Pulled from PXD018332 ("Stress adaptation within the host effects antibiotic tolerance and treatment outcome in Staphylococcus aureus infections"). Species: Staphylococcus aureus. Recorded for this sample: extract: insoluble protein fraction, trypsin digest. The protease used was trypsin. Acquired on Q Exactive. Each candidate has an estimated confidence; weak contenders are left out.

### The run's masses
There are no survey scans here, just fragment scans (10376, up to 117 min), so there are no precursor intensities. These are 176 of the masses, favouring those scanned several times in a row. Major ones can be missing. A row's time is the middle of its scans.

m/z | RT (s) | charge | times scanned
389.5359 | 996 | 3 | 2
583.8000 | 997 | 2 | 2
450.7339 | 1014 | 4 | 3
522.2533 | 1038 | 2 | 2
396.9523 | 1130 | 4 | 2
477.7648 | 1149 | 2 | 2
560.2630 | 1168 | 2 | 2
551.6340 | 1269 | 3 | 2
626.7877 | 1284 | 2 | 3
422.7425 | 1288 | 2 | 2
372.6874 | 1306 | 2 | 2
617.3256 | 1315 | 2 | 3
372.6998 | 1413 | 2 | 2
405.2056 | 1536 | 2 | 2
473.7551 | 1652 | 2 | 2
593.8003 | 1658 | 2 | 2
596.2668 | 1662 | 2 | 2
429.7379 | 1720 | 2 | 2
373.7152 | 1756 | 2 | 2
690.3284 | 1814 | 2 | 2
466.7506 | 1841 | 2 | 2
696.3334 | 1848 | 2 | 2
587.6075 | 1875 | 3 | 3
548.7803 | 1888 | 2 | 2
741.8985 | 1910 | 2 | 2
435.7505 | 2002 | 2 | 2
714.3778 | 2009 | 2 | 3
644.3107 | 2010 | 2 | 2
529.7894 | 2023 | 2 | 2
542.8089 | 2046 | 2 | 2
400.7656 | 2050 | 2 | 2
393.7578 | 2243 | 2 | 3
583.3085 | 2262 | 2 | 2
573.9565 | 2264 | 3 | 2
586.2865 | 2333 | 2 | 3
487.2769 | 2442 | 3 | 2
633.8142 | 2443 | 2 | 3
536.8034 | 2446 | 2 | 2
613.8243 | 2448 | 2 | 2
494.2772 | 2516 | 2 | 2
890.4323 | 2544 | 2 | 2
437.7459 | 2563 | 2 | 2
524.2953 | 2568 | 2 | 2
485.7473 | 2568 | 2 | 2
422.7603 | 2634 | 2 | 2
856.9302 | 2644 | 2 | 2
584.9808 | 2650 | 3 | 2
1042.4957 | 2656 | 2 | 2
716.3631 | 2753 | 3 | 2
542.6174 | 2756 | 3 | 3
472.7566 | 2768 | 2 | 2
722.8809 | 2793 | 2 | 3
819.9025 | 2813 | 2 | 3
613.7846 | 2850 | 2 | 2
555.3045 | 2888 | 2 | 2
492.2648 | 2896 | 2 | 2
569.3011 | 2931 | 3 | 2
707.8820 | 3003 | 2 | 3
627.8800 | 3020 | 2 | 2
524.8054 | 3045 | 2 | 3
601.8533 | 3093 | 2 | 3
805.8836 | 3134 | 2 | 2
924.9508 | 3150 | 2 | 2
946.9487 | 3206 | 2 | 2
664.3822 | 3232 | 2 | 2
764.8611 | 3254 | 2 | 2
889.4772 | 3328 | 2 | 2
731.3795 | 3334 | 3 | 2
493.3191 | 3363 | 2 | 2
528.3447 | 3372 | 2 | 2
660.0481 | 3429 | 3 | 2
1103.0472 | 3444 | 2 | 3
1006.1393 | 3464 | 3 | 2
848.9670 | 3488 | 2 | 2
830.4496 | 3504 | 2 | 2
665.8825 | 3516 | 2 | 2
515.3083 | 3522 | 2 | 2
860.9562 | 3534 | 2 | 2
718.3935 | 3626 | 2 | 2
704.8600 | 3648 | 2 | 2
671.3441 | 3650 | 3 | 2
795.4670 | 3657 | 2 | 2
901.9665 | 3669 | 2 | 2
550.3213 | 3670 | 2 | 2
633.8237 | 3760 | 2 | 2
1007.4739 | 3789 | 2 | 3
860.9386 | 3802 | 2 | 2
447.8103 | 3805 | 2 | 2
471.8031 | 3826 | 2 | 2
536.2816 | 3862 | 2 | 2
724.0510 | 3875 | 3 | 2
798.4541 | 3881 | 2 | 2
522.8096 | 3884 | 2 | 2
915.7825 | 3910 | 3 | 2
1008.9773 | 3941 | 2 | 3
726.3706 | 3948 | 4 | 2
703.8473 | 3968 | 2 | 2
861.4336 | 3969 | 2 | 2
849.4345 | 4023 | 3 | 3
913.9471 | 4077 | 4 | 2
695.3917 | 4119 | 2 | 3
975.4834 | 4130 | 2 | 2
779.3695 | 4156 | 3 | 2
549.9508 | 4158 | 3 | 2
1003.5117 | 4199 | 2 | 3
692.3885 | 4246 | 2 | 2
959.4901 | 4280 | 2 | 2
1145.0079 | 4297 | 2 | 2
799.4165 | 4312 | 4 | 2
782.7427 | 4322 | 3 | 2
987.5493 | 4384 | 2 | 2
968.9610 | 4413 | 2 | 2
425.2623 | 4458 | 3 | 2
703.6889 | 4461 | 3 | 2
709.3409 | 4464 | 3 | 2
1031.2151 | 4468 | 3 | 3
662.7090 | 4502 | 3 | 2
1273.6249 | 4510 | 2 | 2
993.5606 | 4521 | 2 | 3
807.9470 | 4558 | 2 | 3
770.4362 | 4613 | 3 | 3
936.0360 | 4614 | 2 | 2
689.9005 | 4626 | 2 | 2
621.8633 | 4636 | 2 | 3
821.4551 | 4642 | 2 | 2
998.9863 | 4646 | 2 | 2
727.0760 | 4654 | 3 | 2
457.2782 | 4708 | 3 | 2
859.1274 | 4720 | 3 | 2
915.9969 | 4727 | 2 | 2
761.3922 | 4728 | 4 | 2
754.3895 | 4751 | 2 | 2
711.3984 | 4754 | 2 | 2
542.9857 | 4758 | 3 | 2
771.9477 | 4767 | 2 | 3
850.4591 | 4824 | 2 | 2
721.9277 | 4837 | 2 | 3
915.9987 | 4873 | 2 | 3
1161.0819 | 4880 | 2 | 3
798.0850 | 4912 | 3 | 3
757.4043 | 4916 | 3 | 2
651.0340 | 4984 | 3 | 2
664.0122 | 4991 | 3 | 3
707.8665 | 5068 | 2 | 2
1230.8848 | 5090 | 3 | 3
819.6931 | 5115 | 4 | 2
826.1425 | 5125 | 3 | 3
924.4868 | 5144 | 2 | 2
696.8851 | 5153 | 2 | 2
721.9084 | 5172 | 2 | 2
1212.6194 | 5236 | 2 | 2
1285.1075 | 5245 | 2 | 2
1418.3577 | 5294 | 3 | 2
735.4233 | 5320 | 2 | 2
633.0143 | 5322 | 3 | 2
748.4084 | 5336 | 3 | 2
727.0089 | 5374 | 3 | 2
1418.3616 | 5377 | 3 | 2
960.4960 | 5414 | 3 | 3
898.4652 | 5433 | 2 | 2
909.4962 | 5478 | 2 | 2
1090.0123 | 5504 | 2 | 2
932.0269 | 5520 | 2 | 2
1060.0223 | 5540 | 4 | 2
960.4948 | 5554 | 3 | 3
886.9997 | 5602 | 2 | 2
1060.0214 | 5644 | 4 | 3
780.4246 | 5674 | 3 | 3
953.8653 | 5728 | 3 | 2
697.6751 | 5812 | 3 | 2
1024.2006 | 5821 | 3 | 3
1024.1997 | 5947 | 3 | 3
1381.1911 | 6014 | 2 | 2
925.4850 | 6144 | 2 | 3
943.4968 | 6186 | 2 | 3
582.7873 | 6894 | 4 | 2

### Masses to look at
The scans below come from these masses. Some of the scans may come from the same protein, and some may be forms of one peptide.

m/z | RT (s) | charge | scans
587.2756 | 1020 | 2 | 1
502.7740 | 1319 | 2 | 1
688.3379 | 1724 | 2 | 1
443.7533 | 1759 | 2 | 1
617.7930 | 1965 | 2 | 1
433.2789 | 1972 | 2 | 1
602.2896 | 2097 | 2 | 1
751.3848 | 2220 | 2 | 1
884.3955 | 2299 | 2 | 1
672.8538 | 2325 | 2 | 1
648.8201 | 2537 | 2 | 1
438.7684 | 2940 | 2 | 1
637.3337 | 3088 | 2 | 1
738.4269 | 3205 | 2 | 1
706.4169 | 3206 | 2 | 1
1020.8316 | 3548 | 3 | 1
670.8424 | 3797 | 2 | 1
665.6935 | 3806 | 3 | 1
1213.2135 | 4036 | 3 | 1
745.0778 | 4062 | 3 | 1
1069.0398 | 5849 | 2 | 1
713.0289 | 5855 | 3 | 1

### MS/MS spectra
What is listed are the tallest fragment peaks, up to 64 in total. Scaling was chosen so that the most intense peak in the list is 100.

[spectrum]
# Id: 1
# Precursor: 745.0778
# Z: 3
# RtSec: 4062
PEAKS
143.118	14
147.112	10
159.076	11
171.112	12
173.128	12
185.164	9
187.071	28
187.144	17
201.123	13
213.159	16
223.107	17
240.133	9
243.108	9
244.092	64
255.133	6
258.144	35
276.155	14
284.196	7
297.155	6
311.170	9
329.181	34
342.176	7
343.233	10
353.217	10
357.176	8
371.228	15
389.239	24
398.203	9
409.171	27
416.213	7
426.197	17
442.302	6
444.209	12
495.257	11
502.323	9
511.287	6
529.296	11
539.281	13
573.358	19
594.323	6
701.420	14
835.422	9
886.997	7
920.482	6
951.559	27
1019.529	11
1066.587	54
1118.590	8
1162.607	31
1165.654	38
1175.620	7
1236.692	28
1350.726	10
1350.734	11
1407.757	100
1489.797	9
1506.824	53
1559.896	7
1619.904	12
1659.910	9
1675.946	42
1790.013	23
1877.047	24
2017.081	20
Peak labels: 147.112 is y1+, 276.155 is y2+, 389.239 is y3+, 502.323 is y4+, 573.358 is y5+, 701.420 is y6+, 951.559 is y8+, 1066.587 is y9+, 1165.654 is y10+, 1236.692 is y11+, 1350.734 is y12+, 1407.757 is y13+, 1506.824 is y14+, 1619.904 is y15+, 1790.013 is y17+, 1877.047 is y18+, 187.071 is b2+, 244.092 is b3+, 357.176 is b4+, 444.209 is b5+, 258.144 is y2-H2O+, 371.228 is y3-H2O+, 1489.797 is y14-NH3+, 1659.910 is y16-NH3+, 886.997 is y17-NH3++, 426.197 is b5-H2O+, 539.281 is b6-H2O+, 159.076 is a2+, 329.181 is a4+, 416.213 is a5+, 143.118 is int GL-CO, 171.112 is int GL, 173.128 is int LS-CO, 185.164 is int LV-CO, 201.123 is int LS, 213.159 is int LV, 243.108 is int GNA, 284.196 is int IGL, 342.176 is int VGNA
Sequence: GEGLSIGLVGNAVDIHQAILEK (prob. 70%); or GEGLSIGLVGNAVDLHQAILEK (prob. 25%)
The I/L forms fit the peaks equally well.
From: Urocanate hydratase (hutU, Q931G1)

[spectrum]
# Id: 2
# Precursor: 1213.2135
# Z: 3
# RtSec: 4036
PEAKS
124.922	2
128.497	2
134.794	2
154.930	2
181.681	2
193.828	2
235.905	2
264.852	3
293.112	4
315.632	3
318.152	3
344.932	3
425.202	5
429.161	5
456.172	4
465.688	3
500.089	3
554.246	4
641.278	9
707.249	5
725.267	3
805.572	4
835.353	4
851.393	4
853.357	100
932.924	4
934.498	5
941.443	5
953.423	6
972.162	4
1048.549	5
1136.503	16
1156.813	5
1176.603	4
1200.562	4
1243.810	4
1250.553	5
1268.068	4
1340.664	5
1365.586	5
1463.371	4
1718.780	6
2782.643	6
Peak labels: 425.202 is y3+, 554.246 is y4+, 641.278 is y5+, 853.357 is y7+, 1136.503 is y10+, 1250.553 is y11+, 1365.586 is y12+, 934.498 is b8+, 1048.549 is b9+, 1176.603 is b10+, 1718.780 is b14+, 941.443 is b15++, 835.353 is y7-H2O+, 851.393 is b14-NH3++, 932.924 is b15-NH3++, 293.112 is int YE, 429.161 is int PDSE, 456.172 is int EDNP, 707.249 is int PDSEYD
Sequence: VNELHDLLNQYSYEYYVEDNPSVPDSEYDK (prob. 90%)
From: DNA ligase (ligA, Q9AIU7)

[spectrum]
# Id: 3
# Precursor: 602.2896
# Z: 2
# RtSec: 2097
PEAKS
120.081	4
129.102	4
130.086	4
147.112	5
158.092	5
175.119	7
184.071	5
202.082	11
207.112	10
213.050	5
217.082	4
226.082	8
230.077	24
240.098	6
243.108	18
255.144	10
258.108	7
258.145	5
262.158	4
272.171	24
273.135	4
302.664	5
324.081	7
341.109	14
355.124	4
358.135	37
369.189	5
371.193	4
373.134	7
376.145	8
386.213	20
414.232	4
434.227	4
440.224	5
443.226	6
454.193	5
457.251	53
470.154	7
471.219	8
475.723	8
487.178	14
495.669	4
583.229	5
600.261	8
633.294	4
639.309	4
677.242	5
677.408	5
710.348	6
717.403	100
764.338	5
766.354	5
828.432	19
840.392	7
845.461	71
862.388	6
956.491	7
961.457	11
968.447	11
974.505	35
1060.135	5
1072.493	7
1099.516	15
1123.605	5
Peak labels: 175.119 is y1+, 272.171 is y2+, 386.213 is y3+, 457.251 is y4+, 302.664 is y5++, 717.403 is y6+, 845.461 is y7+, 974.505 is y8+, 230.077 is b2+, 487.178 is b4+, 600.261 is b5+, 158.092 is y1-NH3+, 255.144 is y2-NH3+, 369.189 is y3-NH3+, 440.224 is y4-NH3+, 828.432 is y7-NH3+, 956.491 is y8-H2O+, 213.050 is b2-NH3+, 341.109 is b3-H2O+, 470.154 is b4-NH3+, 202.082 is a2+, 240.098 is int EQ-H2O, 258.108 is int EQ, 355.124 is int DEQ-H2O, 371.193 is int EQL, 373.134 is int DEQ, 120.081 is Imm-F
Sequence: NDEQLFANPR (prob. 99%)
From: DNA ligase (ligA, Q9AIU7)

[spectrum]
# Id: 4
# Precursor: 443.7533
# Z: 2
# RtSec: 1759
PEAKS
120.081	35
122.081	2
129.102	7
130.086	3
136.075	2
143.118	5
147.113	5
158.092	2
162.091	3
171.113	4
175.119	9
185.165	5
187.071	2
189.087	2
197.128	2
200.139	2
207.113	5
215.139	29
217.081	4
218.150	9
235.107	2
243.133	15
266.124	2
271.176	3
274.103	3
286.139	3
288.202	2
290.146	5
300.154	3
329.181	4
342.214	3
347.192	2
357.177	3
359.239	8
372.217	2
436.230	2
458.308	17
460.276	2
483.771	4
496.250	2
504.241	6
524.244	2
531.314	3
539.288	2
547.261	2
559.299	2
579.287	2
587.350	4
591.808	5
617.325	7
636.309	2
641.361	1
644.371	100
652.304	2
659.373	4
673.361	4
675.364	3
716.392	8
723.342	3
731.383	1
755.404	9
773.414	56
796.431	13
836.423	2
Peak labels: 175.119 is y1+, 288.202 is y2+, 359.239 is y3+, 458.308 is y4+, 587.350 is y5+, 644.371 is y6+, 773.414 is y7+, 243.133 is b2+, 300.154 is b3+, 158.092 is y1-NH3+, 271.176 is y2-NH3+, 342.214 is y3-NH3+, 755.404 is y7-H2O+, 215.139 is a2+, 143.118 is int VA-CO, 171.113 is int VA, 187.071 is int EG, 286.139 is int GEV, 357.177 is int GEVA
Sequence: IEGEVALR (prob. 99%)
From: DNA ligase (ligA, Q9AIU7)
Likely interfering peptide: FSEGLHQAIEAK (3+), giving 147.113 is y1+, 218.150 is y2+, 235.107 is b2+, 347.192 is y3+, 460.276 is y4+, 531.314 is y5+, 659.373 is y6+, 796.431 is y7+

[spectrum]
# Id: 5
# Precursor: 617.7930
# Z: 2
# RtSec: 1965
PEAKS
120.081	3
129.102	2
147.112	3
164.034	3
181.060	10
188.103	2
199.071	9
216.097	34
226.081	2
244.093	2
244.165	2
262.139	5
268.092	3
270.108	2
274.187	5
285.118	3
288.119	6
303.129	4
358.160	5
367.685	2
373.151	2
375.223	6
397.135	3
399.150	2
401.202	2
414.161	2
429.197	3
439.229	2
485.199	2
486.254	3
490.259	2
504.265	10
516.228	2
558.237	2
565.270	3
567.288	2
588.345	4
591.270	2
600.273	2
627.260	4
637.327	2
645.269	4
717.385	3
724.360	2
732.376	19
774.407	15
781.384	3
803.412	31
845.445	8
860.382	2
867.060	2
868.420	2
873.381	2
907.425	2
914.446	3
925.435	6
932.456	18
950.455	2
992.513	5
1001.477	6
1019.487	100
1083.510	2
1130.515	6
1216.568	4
Peak labels: 147.112 is y1+, 262.139 is y2+, 375.223 is y3+, 504.265 is y4+, 732.376 is y6+, 803.412 is y7+, 932.456 is y8+, 1019.487 is y9+, 216.097 is b2+, 303.129 is b3+, 129.102 is y1-H2O+, 486.254 is y4-H2O+, 914.446 is y8-H2O+, 1001.477 is y9-H2O+, 1130.515 is y10-NH3+, 565.270 is y10-H2O++, 199.071 is b2-NH3+, 285.118 is b3-H2O+, 414.161 is b4-H2O+, 485.199 is b5-H2O+, 188.103 is a2+, 270.108 is int SEA-H2O, 288.119 is int SEA, 358.160 is int LDE, 401.202 is int SEAL, 429.197 is int EALD
Sequence: SQSEALDELDK (prob. 99%)
From: DNA ligase (ligA, Q9AIU7)

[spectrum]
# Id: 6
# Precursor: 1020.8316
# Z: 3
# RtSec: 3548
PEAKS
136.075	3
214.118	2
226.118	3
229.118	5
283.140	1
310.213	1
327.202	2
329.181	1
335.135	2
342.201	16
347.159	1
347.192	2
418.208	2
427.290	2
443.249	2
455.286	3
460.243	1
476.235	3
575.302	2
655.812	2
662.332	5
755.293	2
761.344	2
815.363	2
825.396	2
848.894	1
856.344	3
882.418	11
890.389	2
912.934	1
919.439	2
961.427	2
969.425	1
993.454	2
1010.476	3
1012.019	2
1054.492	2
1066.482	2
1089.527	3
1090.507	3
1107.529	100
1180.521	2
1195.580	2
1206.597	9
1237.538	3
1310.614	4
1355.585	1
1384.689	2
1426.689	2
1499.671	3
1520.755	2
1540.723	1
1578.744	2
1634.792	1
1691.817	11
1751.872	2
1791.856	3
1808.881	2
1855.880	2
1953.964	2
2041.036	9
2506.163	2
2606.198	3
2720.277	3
Peak labels: 347.192 is y3+, 476.235 is y4+, 575.302 is y5+, 662.332 is y6+, 825.396 is y7+, 882.418 is y8+, 1010.476 is y9+, 1107.529 is y10+, 1206.597 is y11+, 1426.689 is y13+, 1540.723 is y14+, 2606.198 is y24+, 229.118 is b2+, 342.201 is b3+, 455.286 is b4+, 1310.614 is b12+, 655.812 is b12++, 1520.755 is b14+, 1634.792 is b15+, 1691.817 is b16+, 1953.964 is b18+, 329.181 is y3-H2O+, 993.454 is y9-NH3+, 1089.527 is y10-H2O+, 1090.507 is y10-NH3+, 919.439 is b17-NH3++, 427.290 is a4+, 226.118 is int PQ, 283.140 is int PQG, 335.135 is int NGY, 443.249 is int DIIT, 136.075 is Imm-Y
Sequence: IDIITDQTSAHDPLNGYVPQGYSVEEAK (prob. 99%)
From: Urocanate hydratase (hutU, Q931G1)

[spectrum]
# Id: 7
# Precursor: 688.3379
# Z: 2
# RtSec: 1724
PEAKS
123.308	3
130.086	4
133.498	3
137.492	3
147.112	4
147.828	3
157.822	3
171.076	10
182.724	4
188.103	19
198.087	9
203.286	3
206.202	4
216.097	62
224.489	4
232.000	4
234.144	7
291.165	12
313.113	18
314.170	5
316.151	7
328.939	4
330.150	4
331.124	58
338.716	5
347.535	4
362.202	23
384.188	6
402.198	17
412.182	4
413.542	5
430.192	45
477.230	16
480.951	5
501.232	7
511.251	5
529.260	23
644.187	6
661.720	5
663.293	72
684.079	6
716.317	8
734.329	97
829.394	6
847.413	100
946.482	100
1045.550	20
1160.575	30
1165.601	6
Peak labels: 147.112 is y1+, 234.144 is y2+, 291.165 is y3+, 362.202 is y4+, 477.230 is y5+, 663.293 is y7+, 734.329 is y8+, 847.413 is y9+, 946.482 is y10+, 1045.550 is y11+, 1160.575 is y12+, 216.097 is b2+, 331.124 is b3+, 430.192 is b4+, 529.260 is b5+, 130.086 is y1-NH3+, 716.317 is y8-H2O+, 198.087 is b2-H2O+, 313.113 is b3-H2O+, 412.182 is b4-H2O+, 511.251 is b5-H2O+, 188.103 is a2+, 402.198 is a4+, 314.170 is int DVV, 316.151 is int TDV
Sequence: NTDVVIAGEDAGSK (prob. 99%)
From: DNA ligase (ligA, Q9AIU7)

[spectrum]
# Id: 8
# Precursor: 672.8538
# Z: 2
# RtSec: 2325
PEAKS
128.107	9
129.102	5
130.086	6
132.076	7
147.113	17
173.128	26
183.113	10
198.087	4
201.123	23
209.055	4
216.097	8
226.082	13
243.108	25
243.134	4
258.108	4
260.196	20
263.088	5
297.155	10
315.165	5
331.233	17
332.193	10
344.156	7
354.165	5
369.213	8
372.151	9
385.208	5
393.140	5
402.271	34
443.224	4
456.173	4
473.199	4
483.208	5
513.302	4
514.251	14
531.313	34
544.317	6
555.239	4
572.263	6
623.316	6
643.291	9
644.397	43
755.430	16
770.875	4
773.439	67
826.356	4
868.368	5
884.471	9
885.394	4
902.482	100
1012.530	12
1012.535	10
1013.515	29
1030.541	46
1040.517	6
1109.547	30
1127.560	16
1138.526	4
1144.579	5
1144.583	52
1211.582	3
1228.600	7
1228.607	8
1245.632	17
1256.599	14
Peak labels: 147.113 is y1+, 260.196 is y2+, 331.233 is y3+, 402.271 is y4+, 531.313 is y5+, 644.397 is y6+, 773.439 is y7+, 902.482 is y8+, 1030.541 is y9+, 1144.583 is y10+, 1245.632 is y11+, 623.316 is y11++, 201.123 is b2+, 315.165 is b3+, 443.224 is b4+, 572.263 is b5+, 129.102 is y1-H2O+, 130.086 is y1-NH3+, 513.302 is y5-H2O+, 755.430 is y7-H2O+, 884.471 is y8-H2O+, 1012.530 is y9-H2O+, 1013.515 is y9-NH3+, 1127.560 is y10-NH3+, 1228.607 is y11-NH3+, 183.113 is b2-H2O+, 297.155 is b3-H2O+, 555.239 is b5-NH3+, 173.128 is a2+, 198.087 is int TN-H2O, 216.097 is int TN, 243.108 is int NQ, 243.134 is int EL, 258.108 is int QE, 344.156 is int TNQ, 372.151 is int NQE, 385.208 is int LEAA, 473.199 is int TNQE
Sequence: VTNQEELEAAIK (prob. 99%)
From: Acetolactate synthase AlsS (alsS, A0A641A735)

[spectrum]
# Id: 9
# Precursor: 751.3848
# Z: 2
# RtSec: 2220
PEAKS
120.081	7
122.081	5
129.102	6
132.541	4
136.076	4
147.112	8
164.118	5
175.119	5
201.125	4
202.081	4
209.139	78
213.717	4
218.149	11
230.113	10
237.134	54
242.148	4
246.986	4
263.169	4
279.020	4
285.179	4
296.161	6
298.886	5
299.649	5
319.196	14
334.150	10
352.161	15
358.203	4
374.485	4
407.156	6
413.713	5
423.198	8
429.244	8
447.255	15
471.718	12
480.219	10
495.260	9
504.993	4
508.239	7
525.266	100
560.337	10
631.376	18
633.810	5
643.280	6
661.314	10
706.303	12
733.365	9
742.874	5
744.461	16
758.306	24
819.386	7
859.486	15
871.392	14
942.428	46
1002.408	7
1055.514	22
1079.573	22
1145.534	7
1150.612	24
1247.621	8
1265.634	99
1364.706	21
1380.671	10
Peak labels: 147.112 is y1+, 218.149 is y2+, 319.196 is y3+, 447.255 is y4+, 560.337 is y5+, 631.376 is y6+, 744.461 is y7+, 859.486 is y8+, 1079.573 is y10+, 1150.612 is y11+, 1265.634 is y12+, 1364.706 is y13+, 237.134 is b2+, 352.161 is b3+, 423.198 is b4+, 480.219 is b5+, 643.280 is b6+, 758.306 is b7+, 871.392 is b8+, 942.428 is b9+, 471.718 is b9++, 1055.514 is b10+, 129.102 is y1-H2O+, 201.125 is y2-NH3+, 429.244 is y4-H2O+, 1247.621 is y12-H2O+, 334.150 is b3-H2O+, 633.810 is b12-H2O++, 209.139 is a2+, 742.874 is precursor-NH3++, 230.113 is int QT, 242.148 is int IQ, 407.156 is int DAGY, 136.076 is Imm-Y
Sequence: HVDAGYDIAIQTAK (prob. 99%)
From: Urocanate hydratase (hutU, Q931G1)

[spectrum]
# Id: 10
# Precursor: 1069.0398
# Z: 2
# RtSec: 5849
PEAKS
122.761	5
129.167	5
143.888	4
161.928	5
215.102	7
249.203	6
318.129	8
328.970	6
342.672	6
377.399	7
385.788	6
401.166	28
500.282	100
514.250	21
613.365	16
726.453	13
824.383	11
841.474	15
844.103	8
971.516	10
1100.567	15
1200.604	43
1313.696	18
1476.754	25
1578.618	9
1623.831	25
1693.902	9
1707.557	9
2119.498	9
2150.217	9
Peak labels: 500.282 is y4+, 613.365 is y5+, 726.453 is y6+, 841.474 is y7+, 1200.604 is y10+, 1313.696 is y11+, 1476.754 is y12+, 1623.831 is y13+, 215.102 is b2+, 401.166 is b4+, 514.250 is b5+, 824.383 is b7+
Sequence: DVADIFYLTEEDLLPLDR (prob. 99%)
From: DNA ligase (ligA, Q9AIU7)

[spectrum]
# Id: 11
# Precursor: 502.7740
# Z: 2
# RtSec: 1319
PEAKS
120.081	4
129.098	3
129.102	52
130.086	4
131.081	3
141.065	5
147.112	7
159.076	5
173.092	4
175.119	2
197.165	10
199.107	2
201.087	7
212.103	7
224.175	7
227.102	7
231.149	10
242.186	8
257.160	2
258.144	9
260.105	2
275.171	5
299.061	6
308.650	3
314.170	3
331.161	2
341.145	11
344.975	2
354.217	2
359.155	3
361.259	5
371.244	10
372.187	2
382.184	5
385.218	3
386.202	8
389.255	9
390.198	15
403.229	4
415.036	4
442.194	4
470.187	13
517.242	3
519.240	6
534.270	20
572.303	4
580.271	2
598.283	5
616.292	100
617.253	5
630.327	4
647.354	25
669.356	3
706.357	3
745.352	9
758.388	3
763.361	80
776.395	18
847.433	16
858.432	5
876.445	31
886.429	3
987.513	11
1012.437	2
Peak labels: 147.112 is y1+, 390.198 is y3+, 519.240 is y4+, 616.292 is y5+, 308.650 is y5++, 763.361 is y6+, 382.184 is y6++, 876.445 is y7+, 242.186 is b2+, 389.255 is b3+, 858.432 is b7+, 129.102 is y1-H2O+, 130.086 is y1-NH3+, 258.144 is y2-H2O+, 372.187 is y3-H2O+, 598.283 is y5-H2O+, 745.352 is y6-H2O+, 224.175 is b2-H2O+, 371.244 is b3-H2O+, 361.259 is a3+, 199.107 is int PE-CO, 227.102 is int PE, 341.145 is int PEN, 470.187 is int PENE, 120.081 is Imm-F
Sequence: KLFPENEK (prob. 99%)
From: Urocanate hydratase (hutU, Q931G1)

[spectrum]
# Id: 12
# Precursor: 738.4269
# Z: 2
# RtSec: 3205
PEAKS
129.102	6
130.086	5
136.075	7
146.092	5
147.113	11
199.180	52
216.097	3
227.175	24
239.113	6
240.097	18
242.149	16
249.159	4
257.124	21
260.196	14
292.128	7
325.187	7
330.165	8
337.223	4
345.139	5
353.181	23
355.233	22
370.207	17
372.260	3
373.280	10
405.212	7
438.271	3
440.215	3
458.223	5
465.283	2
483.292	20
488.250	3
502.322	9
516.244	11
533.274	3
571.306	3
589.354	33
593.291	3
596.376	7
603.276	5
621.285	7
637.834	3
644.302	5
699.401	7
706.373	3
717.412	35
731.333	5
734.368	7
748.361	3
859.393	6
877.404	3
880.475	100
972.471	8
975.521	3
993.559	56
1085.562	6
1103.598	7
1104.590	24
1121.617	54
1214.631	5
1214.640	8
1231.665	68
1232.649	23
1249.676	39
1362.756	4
Peak labels: 147.113 is y1+, 260.196 is y2+, 373.280 is y3+, 502.322 is y4+, 589.354 is y5+, 717.412 is y6+, 880.475 is y7+, 993.559 is y8+, 1121.617 is y9+, 1249.676 is y10+, 1362.756 is y11+, 227.175 is b2+, 355.233 is b3+, 483.292 is b4+, 596.376 is b5+, 129.102 is y1-H2O+, 130.086 is y1-NH3+, 699.401 is y6-H2O+, 1103.598 is y9-H2O+, 1104.590 is y9-NH3+, 1231.665 is y10-H2O+, 1232.649 is y10-NH3+, 337.223 is b3-H2O+, 465.283 is b4-H2O+, 1085.562 is b9-H2O+, 199.180 is a2+, 216.097 is int QS, 242.149 is int IQ, 257.124 is int QQ, 292.128 is int YQ, 330.165 is int SEL, 345.139 is int QSE, 370.207 is int IQQ, 405.212 is int QLY, 458.223 is int QSEL, 533.274 is int QQLY, 136.075 is Imm-Y
Sequence: IIQQLYQSELIK (prob. 99%)
From: DNA ligase (ligA, Q9AIU7)

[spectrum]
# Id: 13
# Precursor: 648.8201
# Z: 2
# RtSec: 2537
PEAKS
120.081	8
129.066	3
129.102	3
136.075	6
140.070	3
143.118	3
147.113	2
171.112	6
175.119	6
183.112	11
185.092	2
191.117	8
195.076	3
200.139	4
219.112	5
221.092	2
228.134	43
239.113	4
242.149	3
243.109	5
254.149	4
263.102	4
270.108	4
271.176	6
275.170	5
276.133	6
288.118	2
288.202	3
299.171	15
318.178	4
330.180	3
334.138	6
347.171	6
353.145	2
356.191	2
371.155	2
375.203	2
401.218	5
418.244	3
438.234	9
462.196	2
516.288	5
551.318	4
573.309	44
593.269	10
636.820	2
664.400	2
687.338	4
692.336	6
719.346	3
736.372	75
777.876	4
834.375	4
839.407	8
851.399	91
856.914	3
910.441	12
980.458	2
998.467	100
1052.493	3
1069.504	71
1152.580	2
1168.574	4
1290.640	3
Peak labels: 175.119 is y1+, 288.202 is y2+, 516.288 is y4+, 573.309 is y5+, 736.372 is y6+, 851.399 is y7+, 998.467 is y8+, 1069.504 is y9+, 1168.574 is y10+, 129.066 is b2+, 228.134 is b3+, 299.171 is b4+, 271.176 is y2-NH3+, 719.346 is y6-NH3+, 834.375 is y7-NH3+, 980.458 is y8-H2O+, 200.139 is a3+, 143.118 is int AV-CO, 171.112 is int AV, 191.117 is int AF-CO, 219.112 is int AF, 221.092 is int YG, 242.149 is int AVA, 263.102 is int FD, 318.178 is int VAF, 334.138 is int AFD, 120.081 is Imm-F, 136.075 is Imm-Y
Sequence: GAVAFDYGNNIR (prob. 99%)
From: Urocanate hydratase (hutU, Q931G1)

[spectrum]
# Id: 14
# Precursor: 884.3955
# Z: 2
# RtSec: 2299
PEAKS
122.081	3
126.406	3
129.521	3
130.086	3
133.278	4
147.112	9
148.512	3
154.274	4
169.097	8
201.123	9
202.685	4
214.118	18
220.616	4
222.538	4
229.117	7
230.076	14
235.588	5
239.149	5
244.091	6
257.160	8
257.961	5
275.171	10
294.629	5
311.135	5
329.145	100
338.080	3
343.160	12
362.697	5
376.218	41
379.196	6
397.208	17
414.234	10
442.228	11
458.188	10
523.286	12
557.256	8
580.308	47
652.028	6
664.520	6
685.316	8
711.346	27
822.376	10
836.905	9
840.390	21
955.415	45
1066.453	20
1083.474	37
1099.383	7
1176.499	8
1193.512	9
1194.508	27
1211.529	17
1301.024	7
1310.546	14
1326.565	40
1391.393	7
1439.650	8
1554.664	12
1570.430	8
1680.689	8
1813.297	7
Peak labels: 147.112 is y1+, 275.171 is y2+, 376.218 is y3+, 523.286 is y4+, 580.308 is y5+, 711.346 is y6+, 840.390 is y7+, 955.415 is y8+, 1083.474 is y9+, 1211.529 is y10+, 1326.565 is y11+, 1439.650 is y12+, 1554.664 is y13+, 214.118 is b2+, 329.145 is b3+, 442.228 is b4+, 557.256 is b5+, 685.316 is b6+, 130.086 is y1-NH3+, 257.160 is y2-H2O+, 822.376 is y7-H2O+, 1066.453 is y9-NH3+, 1193.512 is y10-H2O+, 1194.508 is y10-NH3+, 311.135 is b3-H2O+, 414.234 is a4+, 201.123 is int DL-CO, 229.117 is int DL, 230.076 is int ND, 244.091 is int DQ, 343.160 is int NDL, 458.188 is int NDLD
Sequence: VNDLDQQDEMGFTQK (prob. 99%)
From: DNA ligase (ligA, Q9AIU7)

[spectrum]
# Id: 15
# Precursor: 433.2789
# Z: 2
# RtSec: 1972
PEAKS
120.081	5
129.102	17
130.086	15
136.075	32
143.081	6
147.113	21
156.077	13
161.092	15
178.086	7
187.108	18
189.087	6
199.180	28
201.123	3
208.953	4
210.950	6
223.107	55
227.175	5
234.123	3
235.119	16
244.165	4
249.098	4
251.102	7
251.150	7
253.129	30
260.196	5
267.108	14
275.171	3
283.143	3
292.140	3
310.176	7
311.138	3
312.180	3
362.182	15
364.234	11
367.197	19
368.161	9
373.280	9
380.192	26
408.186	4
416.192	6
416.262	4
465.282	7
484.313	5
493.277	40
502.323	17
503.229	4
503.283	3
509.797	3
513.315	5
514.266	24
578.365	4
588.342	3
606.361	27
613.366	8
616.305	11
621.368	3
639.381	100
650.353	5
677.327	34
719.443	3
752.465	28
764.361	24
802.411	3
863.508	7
Peak labels: 147.113 is y1+, 260.196 is y2+, 373.280 is y3+, 502.323 is y4+, 639.381 is y5+, 752.465 is y6+, 227.175 is b2+, 364.234 is b3+, 493.277 is b4+, 606.361 is b5+, 719.443 is b6+, 129.102 is y1-H2O+, 130.086 is y1-NH3+, 484.313 is y4-H2O+, 621.368 is y5-H2O+, 199.180 is a2+, 465.282 is a4+, 578.365 is a5+, 362.182 is int LHE-H2O, 380.192 is int LHE
Sequence: LLHELIK (prob. 99%)
From: DNA ligase (ligA, Q9AIU7)

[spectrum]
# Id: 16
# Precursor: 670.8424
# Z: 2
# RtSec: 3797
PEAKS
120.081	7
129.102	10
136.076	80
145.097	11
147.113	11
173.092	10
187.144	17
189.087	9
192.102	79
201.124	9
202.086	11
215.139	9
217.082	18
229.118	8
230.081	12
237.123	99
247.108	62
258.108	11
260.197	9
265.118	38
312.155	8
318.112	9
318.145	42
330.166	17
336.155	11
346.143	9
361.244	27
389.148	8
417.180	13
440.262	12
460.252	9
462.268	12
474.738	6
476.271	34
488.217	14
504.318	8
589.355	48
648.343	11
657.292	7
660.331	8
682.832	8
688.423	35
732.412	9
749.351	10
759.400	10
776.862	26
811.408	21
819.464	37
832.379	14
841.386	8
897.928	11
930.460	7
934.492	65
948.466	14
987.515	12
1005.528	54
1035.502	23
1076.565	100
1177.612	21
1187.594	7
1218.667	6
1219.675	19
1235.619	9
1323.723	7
Peak labels: 147.113 is y1+, 260.197 is y2+, 361.244 is y3+, 476.271 is y4+, 589.355 is y5+, 688.423 is y6+, 819.464 is y7+, 934.492 is y8+, 1005.528 is y9+, 1076.565 is y10+, 1177.612 is y11+, 265.118 is b2+, 336.155 is b3+, 129.102 is y1-H2O+, 987.515 is y9-H2O+, 247.108 is b2-H2O+, 318.145 is b3-H2O+, 237.123 is a2+, 145.097 is int TA-CO, 173.092 is int TA, 187.144 is int TL-CO, 189.087 is int DT-CO, 201.124 is int ID-CO, 215.139 is int TL, 217.082 is int DT, 229.118 is int ID, 258.108 is int AAD, 312.155 is int IDT-H2O, 318.112 is int ADM, 330.166 is int IDT, 346.143 is int DMV, 389.148 is int AADM, 417.180 is int ADMV, 136.076 is Imm-Y
Sequence: YTAADMVIDTLK (prob. 99%)
From: Acetolactate synthase AlsS (alsS, A0A641A735)

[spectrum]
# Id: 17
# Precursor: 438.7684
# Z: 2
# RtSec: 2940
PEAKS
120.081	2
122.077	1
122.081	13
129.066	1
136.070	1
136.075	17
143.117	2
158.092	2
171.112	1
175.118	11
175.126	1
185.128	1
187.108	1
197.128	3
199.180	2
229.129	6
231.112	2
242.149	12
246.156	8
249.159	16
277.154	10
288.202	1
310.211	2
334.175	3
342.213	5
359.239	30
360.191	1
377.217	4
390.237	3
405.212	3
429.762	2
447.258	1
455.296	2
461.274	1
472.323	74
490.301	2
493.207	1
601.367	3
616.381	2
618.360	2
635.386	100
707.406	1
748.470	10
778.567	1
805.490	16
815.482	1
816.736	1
Peak labels: 175.118 is y1+, 246.156 is y2+, 359.239 is y3+, 472.323 is y4+, 635.386 is y5+, 748.470 is y6+, 805.490 is y7+, 129.066 is b2+, 242.149 is b3+, 405.212 is b4+, 158.092 is y1-NH3+, 229.129 is y2-NH3+, 342.213 is y3-NH3+, 455.296 is y4-NH3+, 618.360 is y5-NH3+, 377.217 is a4+, 429.762 is precursor-H2O++, 143.117 is int GL-CO, 171.112 is int GL, 185.128 is int IA, 249.159 is int LY-CO, 277.154 is int LY, 334.175 is int GLY, 390.237 is int LYL, 447.258 is int GLYL, 461.274 is int YLIA, 136.075 is Imm-Y
Sequence: AGLYLIAR (prob. 99%)
From: Na(+)/H(+) antiporter subunit A1 (mnhA1, Q9ZNG6)

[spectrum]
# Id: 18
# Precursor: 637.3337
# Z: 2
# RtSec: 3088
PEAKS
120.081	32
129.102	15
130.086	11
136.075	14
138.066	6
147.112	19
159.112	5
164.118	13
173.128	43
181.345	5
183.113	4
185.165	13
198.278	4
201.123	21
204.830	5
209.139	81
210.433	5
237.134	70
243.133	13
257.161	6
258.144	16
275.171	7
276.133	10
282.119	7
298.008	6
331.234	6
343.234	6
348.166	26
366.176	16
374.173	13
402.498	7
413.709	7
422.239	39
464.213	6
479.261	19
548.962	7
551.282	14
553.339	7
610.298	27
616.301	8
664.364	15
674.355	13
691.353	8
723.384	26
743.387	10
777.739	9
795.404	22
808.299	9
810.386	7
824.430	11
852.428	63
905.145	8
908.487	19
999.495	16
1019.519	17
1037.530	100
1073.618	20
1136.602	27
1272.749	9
Peak labels: 147.112 is y1+, 275.171 is y2+, 422.239 is y3+, 551.282 is y4+, 664.364 is y5+, 795.404 is y6+, 908.487 is y7+, 1037.530 is y8+, 1136.602 is y9+, 237.134 is b2+, 366.176 is b3+, 479.261 is b4+, 610.298 is b5+, 723.384 is b6+, 852.428 is b7+, 999.495 is b8+, 129.102 is y1-H2O+, 130.086 is y1-NH3+, 257.161 is y2-H2O+, 258.144 is y2-NH3+, 1019.519 is y8-H2O+, 348.166 is b3-H2O+, 209.139 is a2+, 824.430 is a7+, 243.133 is int EL, 276.133 is int FQ, 374.173 is int ELM, 120.081 is Imm-F
Sequence: HVELMLEFQK (prob. 99%)
From: Urocanate hydratase (hutU, Q931G1)

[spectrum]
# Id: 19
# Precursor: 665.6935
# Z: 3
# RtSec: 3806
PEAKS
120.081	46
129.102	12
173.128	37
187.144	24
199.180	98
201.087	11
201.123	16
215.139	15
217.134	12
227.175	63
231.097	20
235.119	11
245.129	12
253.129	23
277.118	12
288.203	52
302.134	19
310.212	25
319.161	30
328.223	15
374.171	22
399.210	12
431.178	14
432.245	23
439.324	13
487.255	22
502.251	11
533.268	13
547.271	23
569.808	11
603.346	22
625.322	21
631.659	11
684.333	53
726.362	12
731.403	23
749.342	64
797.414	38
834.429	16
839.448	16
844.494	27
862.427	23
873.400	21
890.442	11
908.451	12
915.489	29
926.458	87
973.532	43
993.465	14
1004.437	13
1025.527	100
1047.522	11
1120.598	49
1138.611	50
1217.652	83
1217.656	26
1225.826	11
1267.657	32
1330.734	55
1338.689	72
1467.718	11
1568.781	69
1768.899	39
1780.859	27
Peak labels: 319.161 is y3+, 432.245 is y4+, 547.271 is y5+, 684.333 is y6+, 797.414 is y7+, 399.210 is y7++, 926.458 is y8+, 1025.527 is y9+, 1138.611 is y10+, 569.808 is y10++, 1267.657 is y11+, 1338.689 is y12+, 1568.781 is y14+, 834.429 is y15++, 1768.899 is y16+, 227.175 is b2+, 328.223 is b3+, 129.102 is y1-H2O+, 302.134 is y3-NH3+, 908.451 is y8-H2O+, 1120.598 is y10-H2O+, 625.322 is y11-H2O++, 310.212 is b3-H2O+, 839.448 is b8-H2O+, 199.180 is a2+, 173.128 is int TV-CO, 187.144 is int LT-CO, 201.087 is int EA, 201.123 is int TV, 215.139 is int LT, 231.097 is int TE, 431.178 is int TEAE
Sequence: LLTVTEAELVEIHDIGDK (prob. 99%)
From: DNA ligase (ligA, Q9AIU7)

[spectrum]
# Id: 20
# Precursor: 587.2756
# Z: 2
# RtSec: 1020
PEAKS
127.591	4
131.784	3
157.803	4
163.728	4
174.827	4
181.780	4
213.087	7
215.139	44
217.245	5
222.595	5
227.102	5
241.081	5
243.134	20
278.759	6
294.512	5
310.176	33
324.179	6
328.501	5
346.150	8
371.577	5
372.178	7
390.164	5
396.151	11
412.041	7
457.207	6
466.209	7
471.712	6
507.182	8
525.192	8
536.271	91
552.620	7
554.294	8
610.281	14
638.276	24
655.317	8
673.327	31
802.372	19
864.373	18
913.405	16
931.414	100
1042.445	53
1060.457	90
Peak labels: 310.176 is y2+, 536.271 is y4+, 673.327 is y5+, 802.372 is y6+, 931.414 is y7+, 466.209 is y7++, 1060.457 is y8+, 243.134 is b2+, 372.178 is b3+, 638.276 is b5+, 864.373 is b7+, 655.317 is y5-H2O+, 913.405 is y7-H2O+, 457.207 is y7-H2O++, 1042.445 is y8-H2O+, 215.139 is a2+, 610.281 is a5+, 227.102 is int PE, 390.164 is int PEY, 396.151 is int EEH, 525.192 is int EEEH
Sequence: IEEEHPEYK (prob. 99%)
From: DNA ligase (ligA, Q9AIU7)

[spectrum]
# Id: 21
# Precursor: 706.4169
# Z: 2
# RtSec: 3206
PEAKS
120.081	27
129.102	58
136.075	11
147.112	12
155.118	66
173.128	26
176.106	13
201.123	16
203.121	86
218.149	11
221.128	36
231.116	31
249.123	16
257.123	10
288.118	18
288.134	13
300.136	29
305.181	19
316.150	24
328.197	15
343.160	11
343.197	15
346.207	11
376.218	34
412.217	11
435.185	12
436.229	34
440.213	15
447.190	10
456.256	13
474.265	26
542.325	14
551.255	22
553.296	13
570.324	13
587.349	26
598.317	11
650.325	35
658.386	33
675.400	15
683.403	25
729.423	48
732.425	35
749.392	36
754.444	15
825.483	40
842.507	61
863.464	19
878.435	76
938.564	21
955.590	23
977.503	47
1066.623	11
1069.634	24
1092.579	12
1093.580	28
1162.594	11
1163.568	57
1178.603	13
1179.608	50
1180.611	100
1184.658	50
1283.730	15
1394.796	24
Peak labels: 147.112 is y1+, 218.149 is y2+, 346.207 is y3+, 474.265 is y4+, 587.349 is y5+, 658.386 is y6+, 729.423 is y7+, 842.507 is y8+, 955.590 is y9+, 1069.634 is y10+, 1184.658 is y11+, 1283.730 is y12+, 343.197 is b3+, 570.324 is b5+, 683.403 is b6+, 754.444 is b7+, 825.483 is b8+, 938.564 is b9+, 1066.623 is b10+, 129.102 is y1-H2O+, 201.123 is y2-NH3+, 328.197 is y3-H2O+, 456.256 is y4-H2O+, 440.213 is b4-NH3+, 553.296 is b5-NH3+, 542.325 is a5+, 343.160 is int DNL
Sequence: KVDNLLAAIQQAK (prob. 99%)
From: DNA ligase (ligA, Q9AIU7)
Likely interfering peptide: VMSLDMGTVVAGTK (2+), giving 231.116 is b2+, 305.181 is y3+, 376.218 is y4+, 675.400 is y7+, 732.425 is y8+, 863.464 is y9+, 1178.603 is y12+

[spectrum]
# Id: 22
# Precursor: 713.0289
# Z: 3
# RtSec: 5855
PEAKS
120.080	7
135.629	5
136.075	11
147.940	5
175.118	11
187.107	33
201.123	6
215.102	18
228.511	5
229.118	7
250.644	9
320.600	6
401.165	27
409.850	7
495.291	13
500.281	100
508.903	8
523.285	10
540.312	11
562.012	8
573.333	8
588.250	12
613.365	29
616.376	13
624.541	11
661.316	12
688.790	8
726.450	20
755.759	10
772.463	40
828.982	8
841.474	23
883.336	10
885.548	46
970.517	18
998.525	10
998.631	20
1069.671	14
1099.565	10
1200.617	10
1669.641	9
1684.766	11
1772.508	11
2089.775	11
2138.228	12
The same neutral mass as scan 10, in a different charge state and at about the same time. The peaks in common include that scan's b2+, b4+, y4+, y5+, y6+, y7+ and y10+.
Peak labels: 175.118 is y1+, 500.281 is y4+, 250.644 is y4++, 613.365 is y5+, 726.450 is y6+, 841.474 is y7+, 970.517 is y8+, 1099.565 is y9+, 1200.617 is y10+, 215.102 is b2+, 401.165 is b4+, 661.316 is b6+, 187.107 is a2+, 201.123 is int DI-CO, 229.118 is int DI, 120.080 is Imm-F, 136.075 is Imm-Y
Sequence: DVADIFYLTEEDLLPLDR (prob. 99%)
From: DNA ligase (ligA, Q9AIU7)

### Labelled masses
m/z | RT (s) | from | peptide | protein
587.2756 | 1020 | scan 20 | IEEEHPEYK | ligA
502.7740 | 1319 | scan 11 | KLFPENEK | hutU
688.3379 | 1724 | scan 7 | NTDVVIAGEDAGSK | ligA
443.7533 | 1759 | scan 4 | IEGEVALR | ligA
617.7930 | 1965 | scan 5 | SQSEALDELDK | ligA
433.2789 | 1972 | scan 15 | LLHELIK | ligA
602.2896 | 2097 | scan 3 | NDEQLFANPR | ligA
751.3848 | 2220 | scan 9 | HVDAGYDIAIQTAK | hutU
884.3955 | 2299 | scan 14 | VNDLDQQDEMGFTQK | ligA
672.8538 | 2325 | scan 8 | VTNQEELEAAIK | alsS
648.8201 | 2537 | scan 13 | GAVAFDYGNNIR | hutU
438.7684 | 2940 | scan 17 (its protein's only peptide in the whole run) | AGLYLIAR | mnhA1 (rests on one peptide)
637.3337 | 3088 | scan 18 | HVELMLEFQK | hutU
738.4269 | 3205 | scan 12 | IIQQLYQSELIK | ligA
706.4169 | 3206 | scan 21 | KVDNLLAAIQQAK | ligA
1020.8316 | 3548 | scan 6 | IDIITDQTSAHDPLNGYVPQGYSVEEAK | hutU
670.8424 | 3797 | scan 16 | YTAADMVIDTLK | alsS
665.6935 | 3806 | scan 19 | LLTVTEAELVEIHDIGDK | ligA
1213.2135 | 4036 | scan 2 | VNELHDLLNQYSYEYYVEDNPSVPDSEYDK | ligA
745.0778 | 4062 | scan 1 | GEGLSIGLVGNAVDIHQAILEK (I or L uncertain) | hutU
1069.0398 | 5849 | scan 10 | DVADIFYLTEEDLLPLDR | ligA
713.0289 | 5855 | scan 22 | DVADIFYLTEEDLLPLDR | ligA

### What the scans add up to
- Scans 1, 6, 9, 11, 13 and 18: 6 peptides of Urocanate hydratase (hutU, Q931G1). These scans cover residues 225-246, 250-277, 298-307, 309-320, 374-381 and 525-538 of its 553 residues.
- Scans 2, 3, 4, 5, 7, 10, 12, 14, 15, 19, 20, 21 and 22: 12 peptides of DNA ligase (ligA, Q9AIU7). These scans cover residues 8-53, 185-194, 231-241, 284-298, 411-418, 450-479, 484-496, 530-547 and 628-641 of its 667 residues.
- Scans 8 and 16: 2 peptides of Acetolactate synthase AlsS (alsS, A0A641A735). These scans cover residues 6-17 and 510-521 of its 554 residues.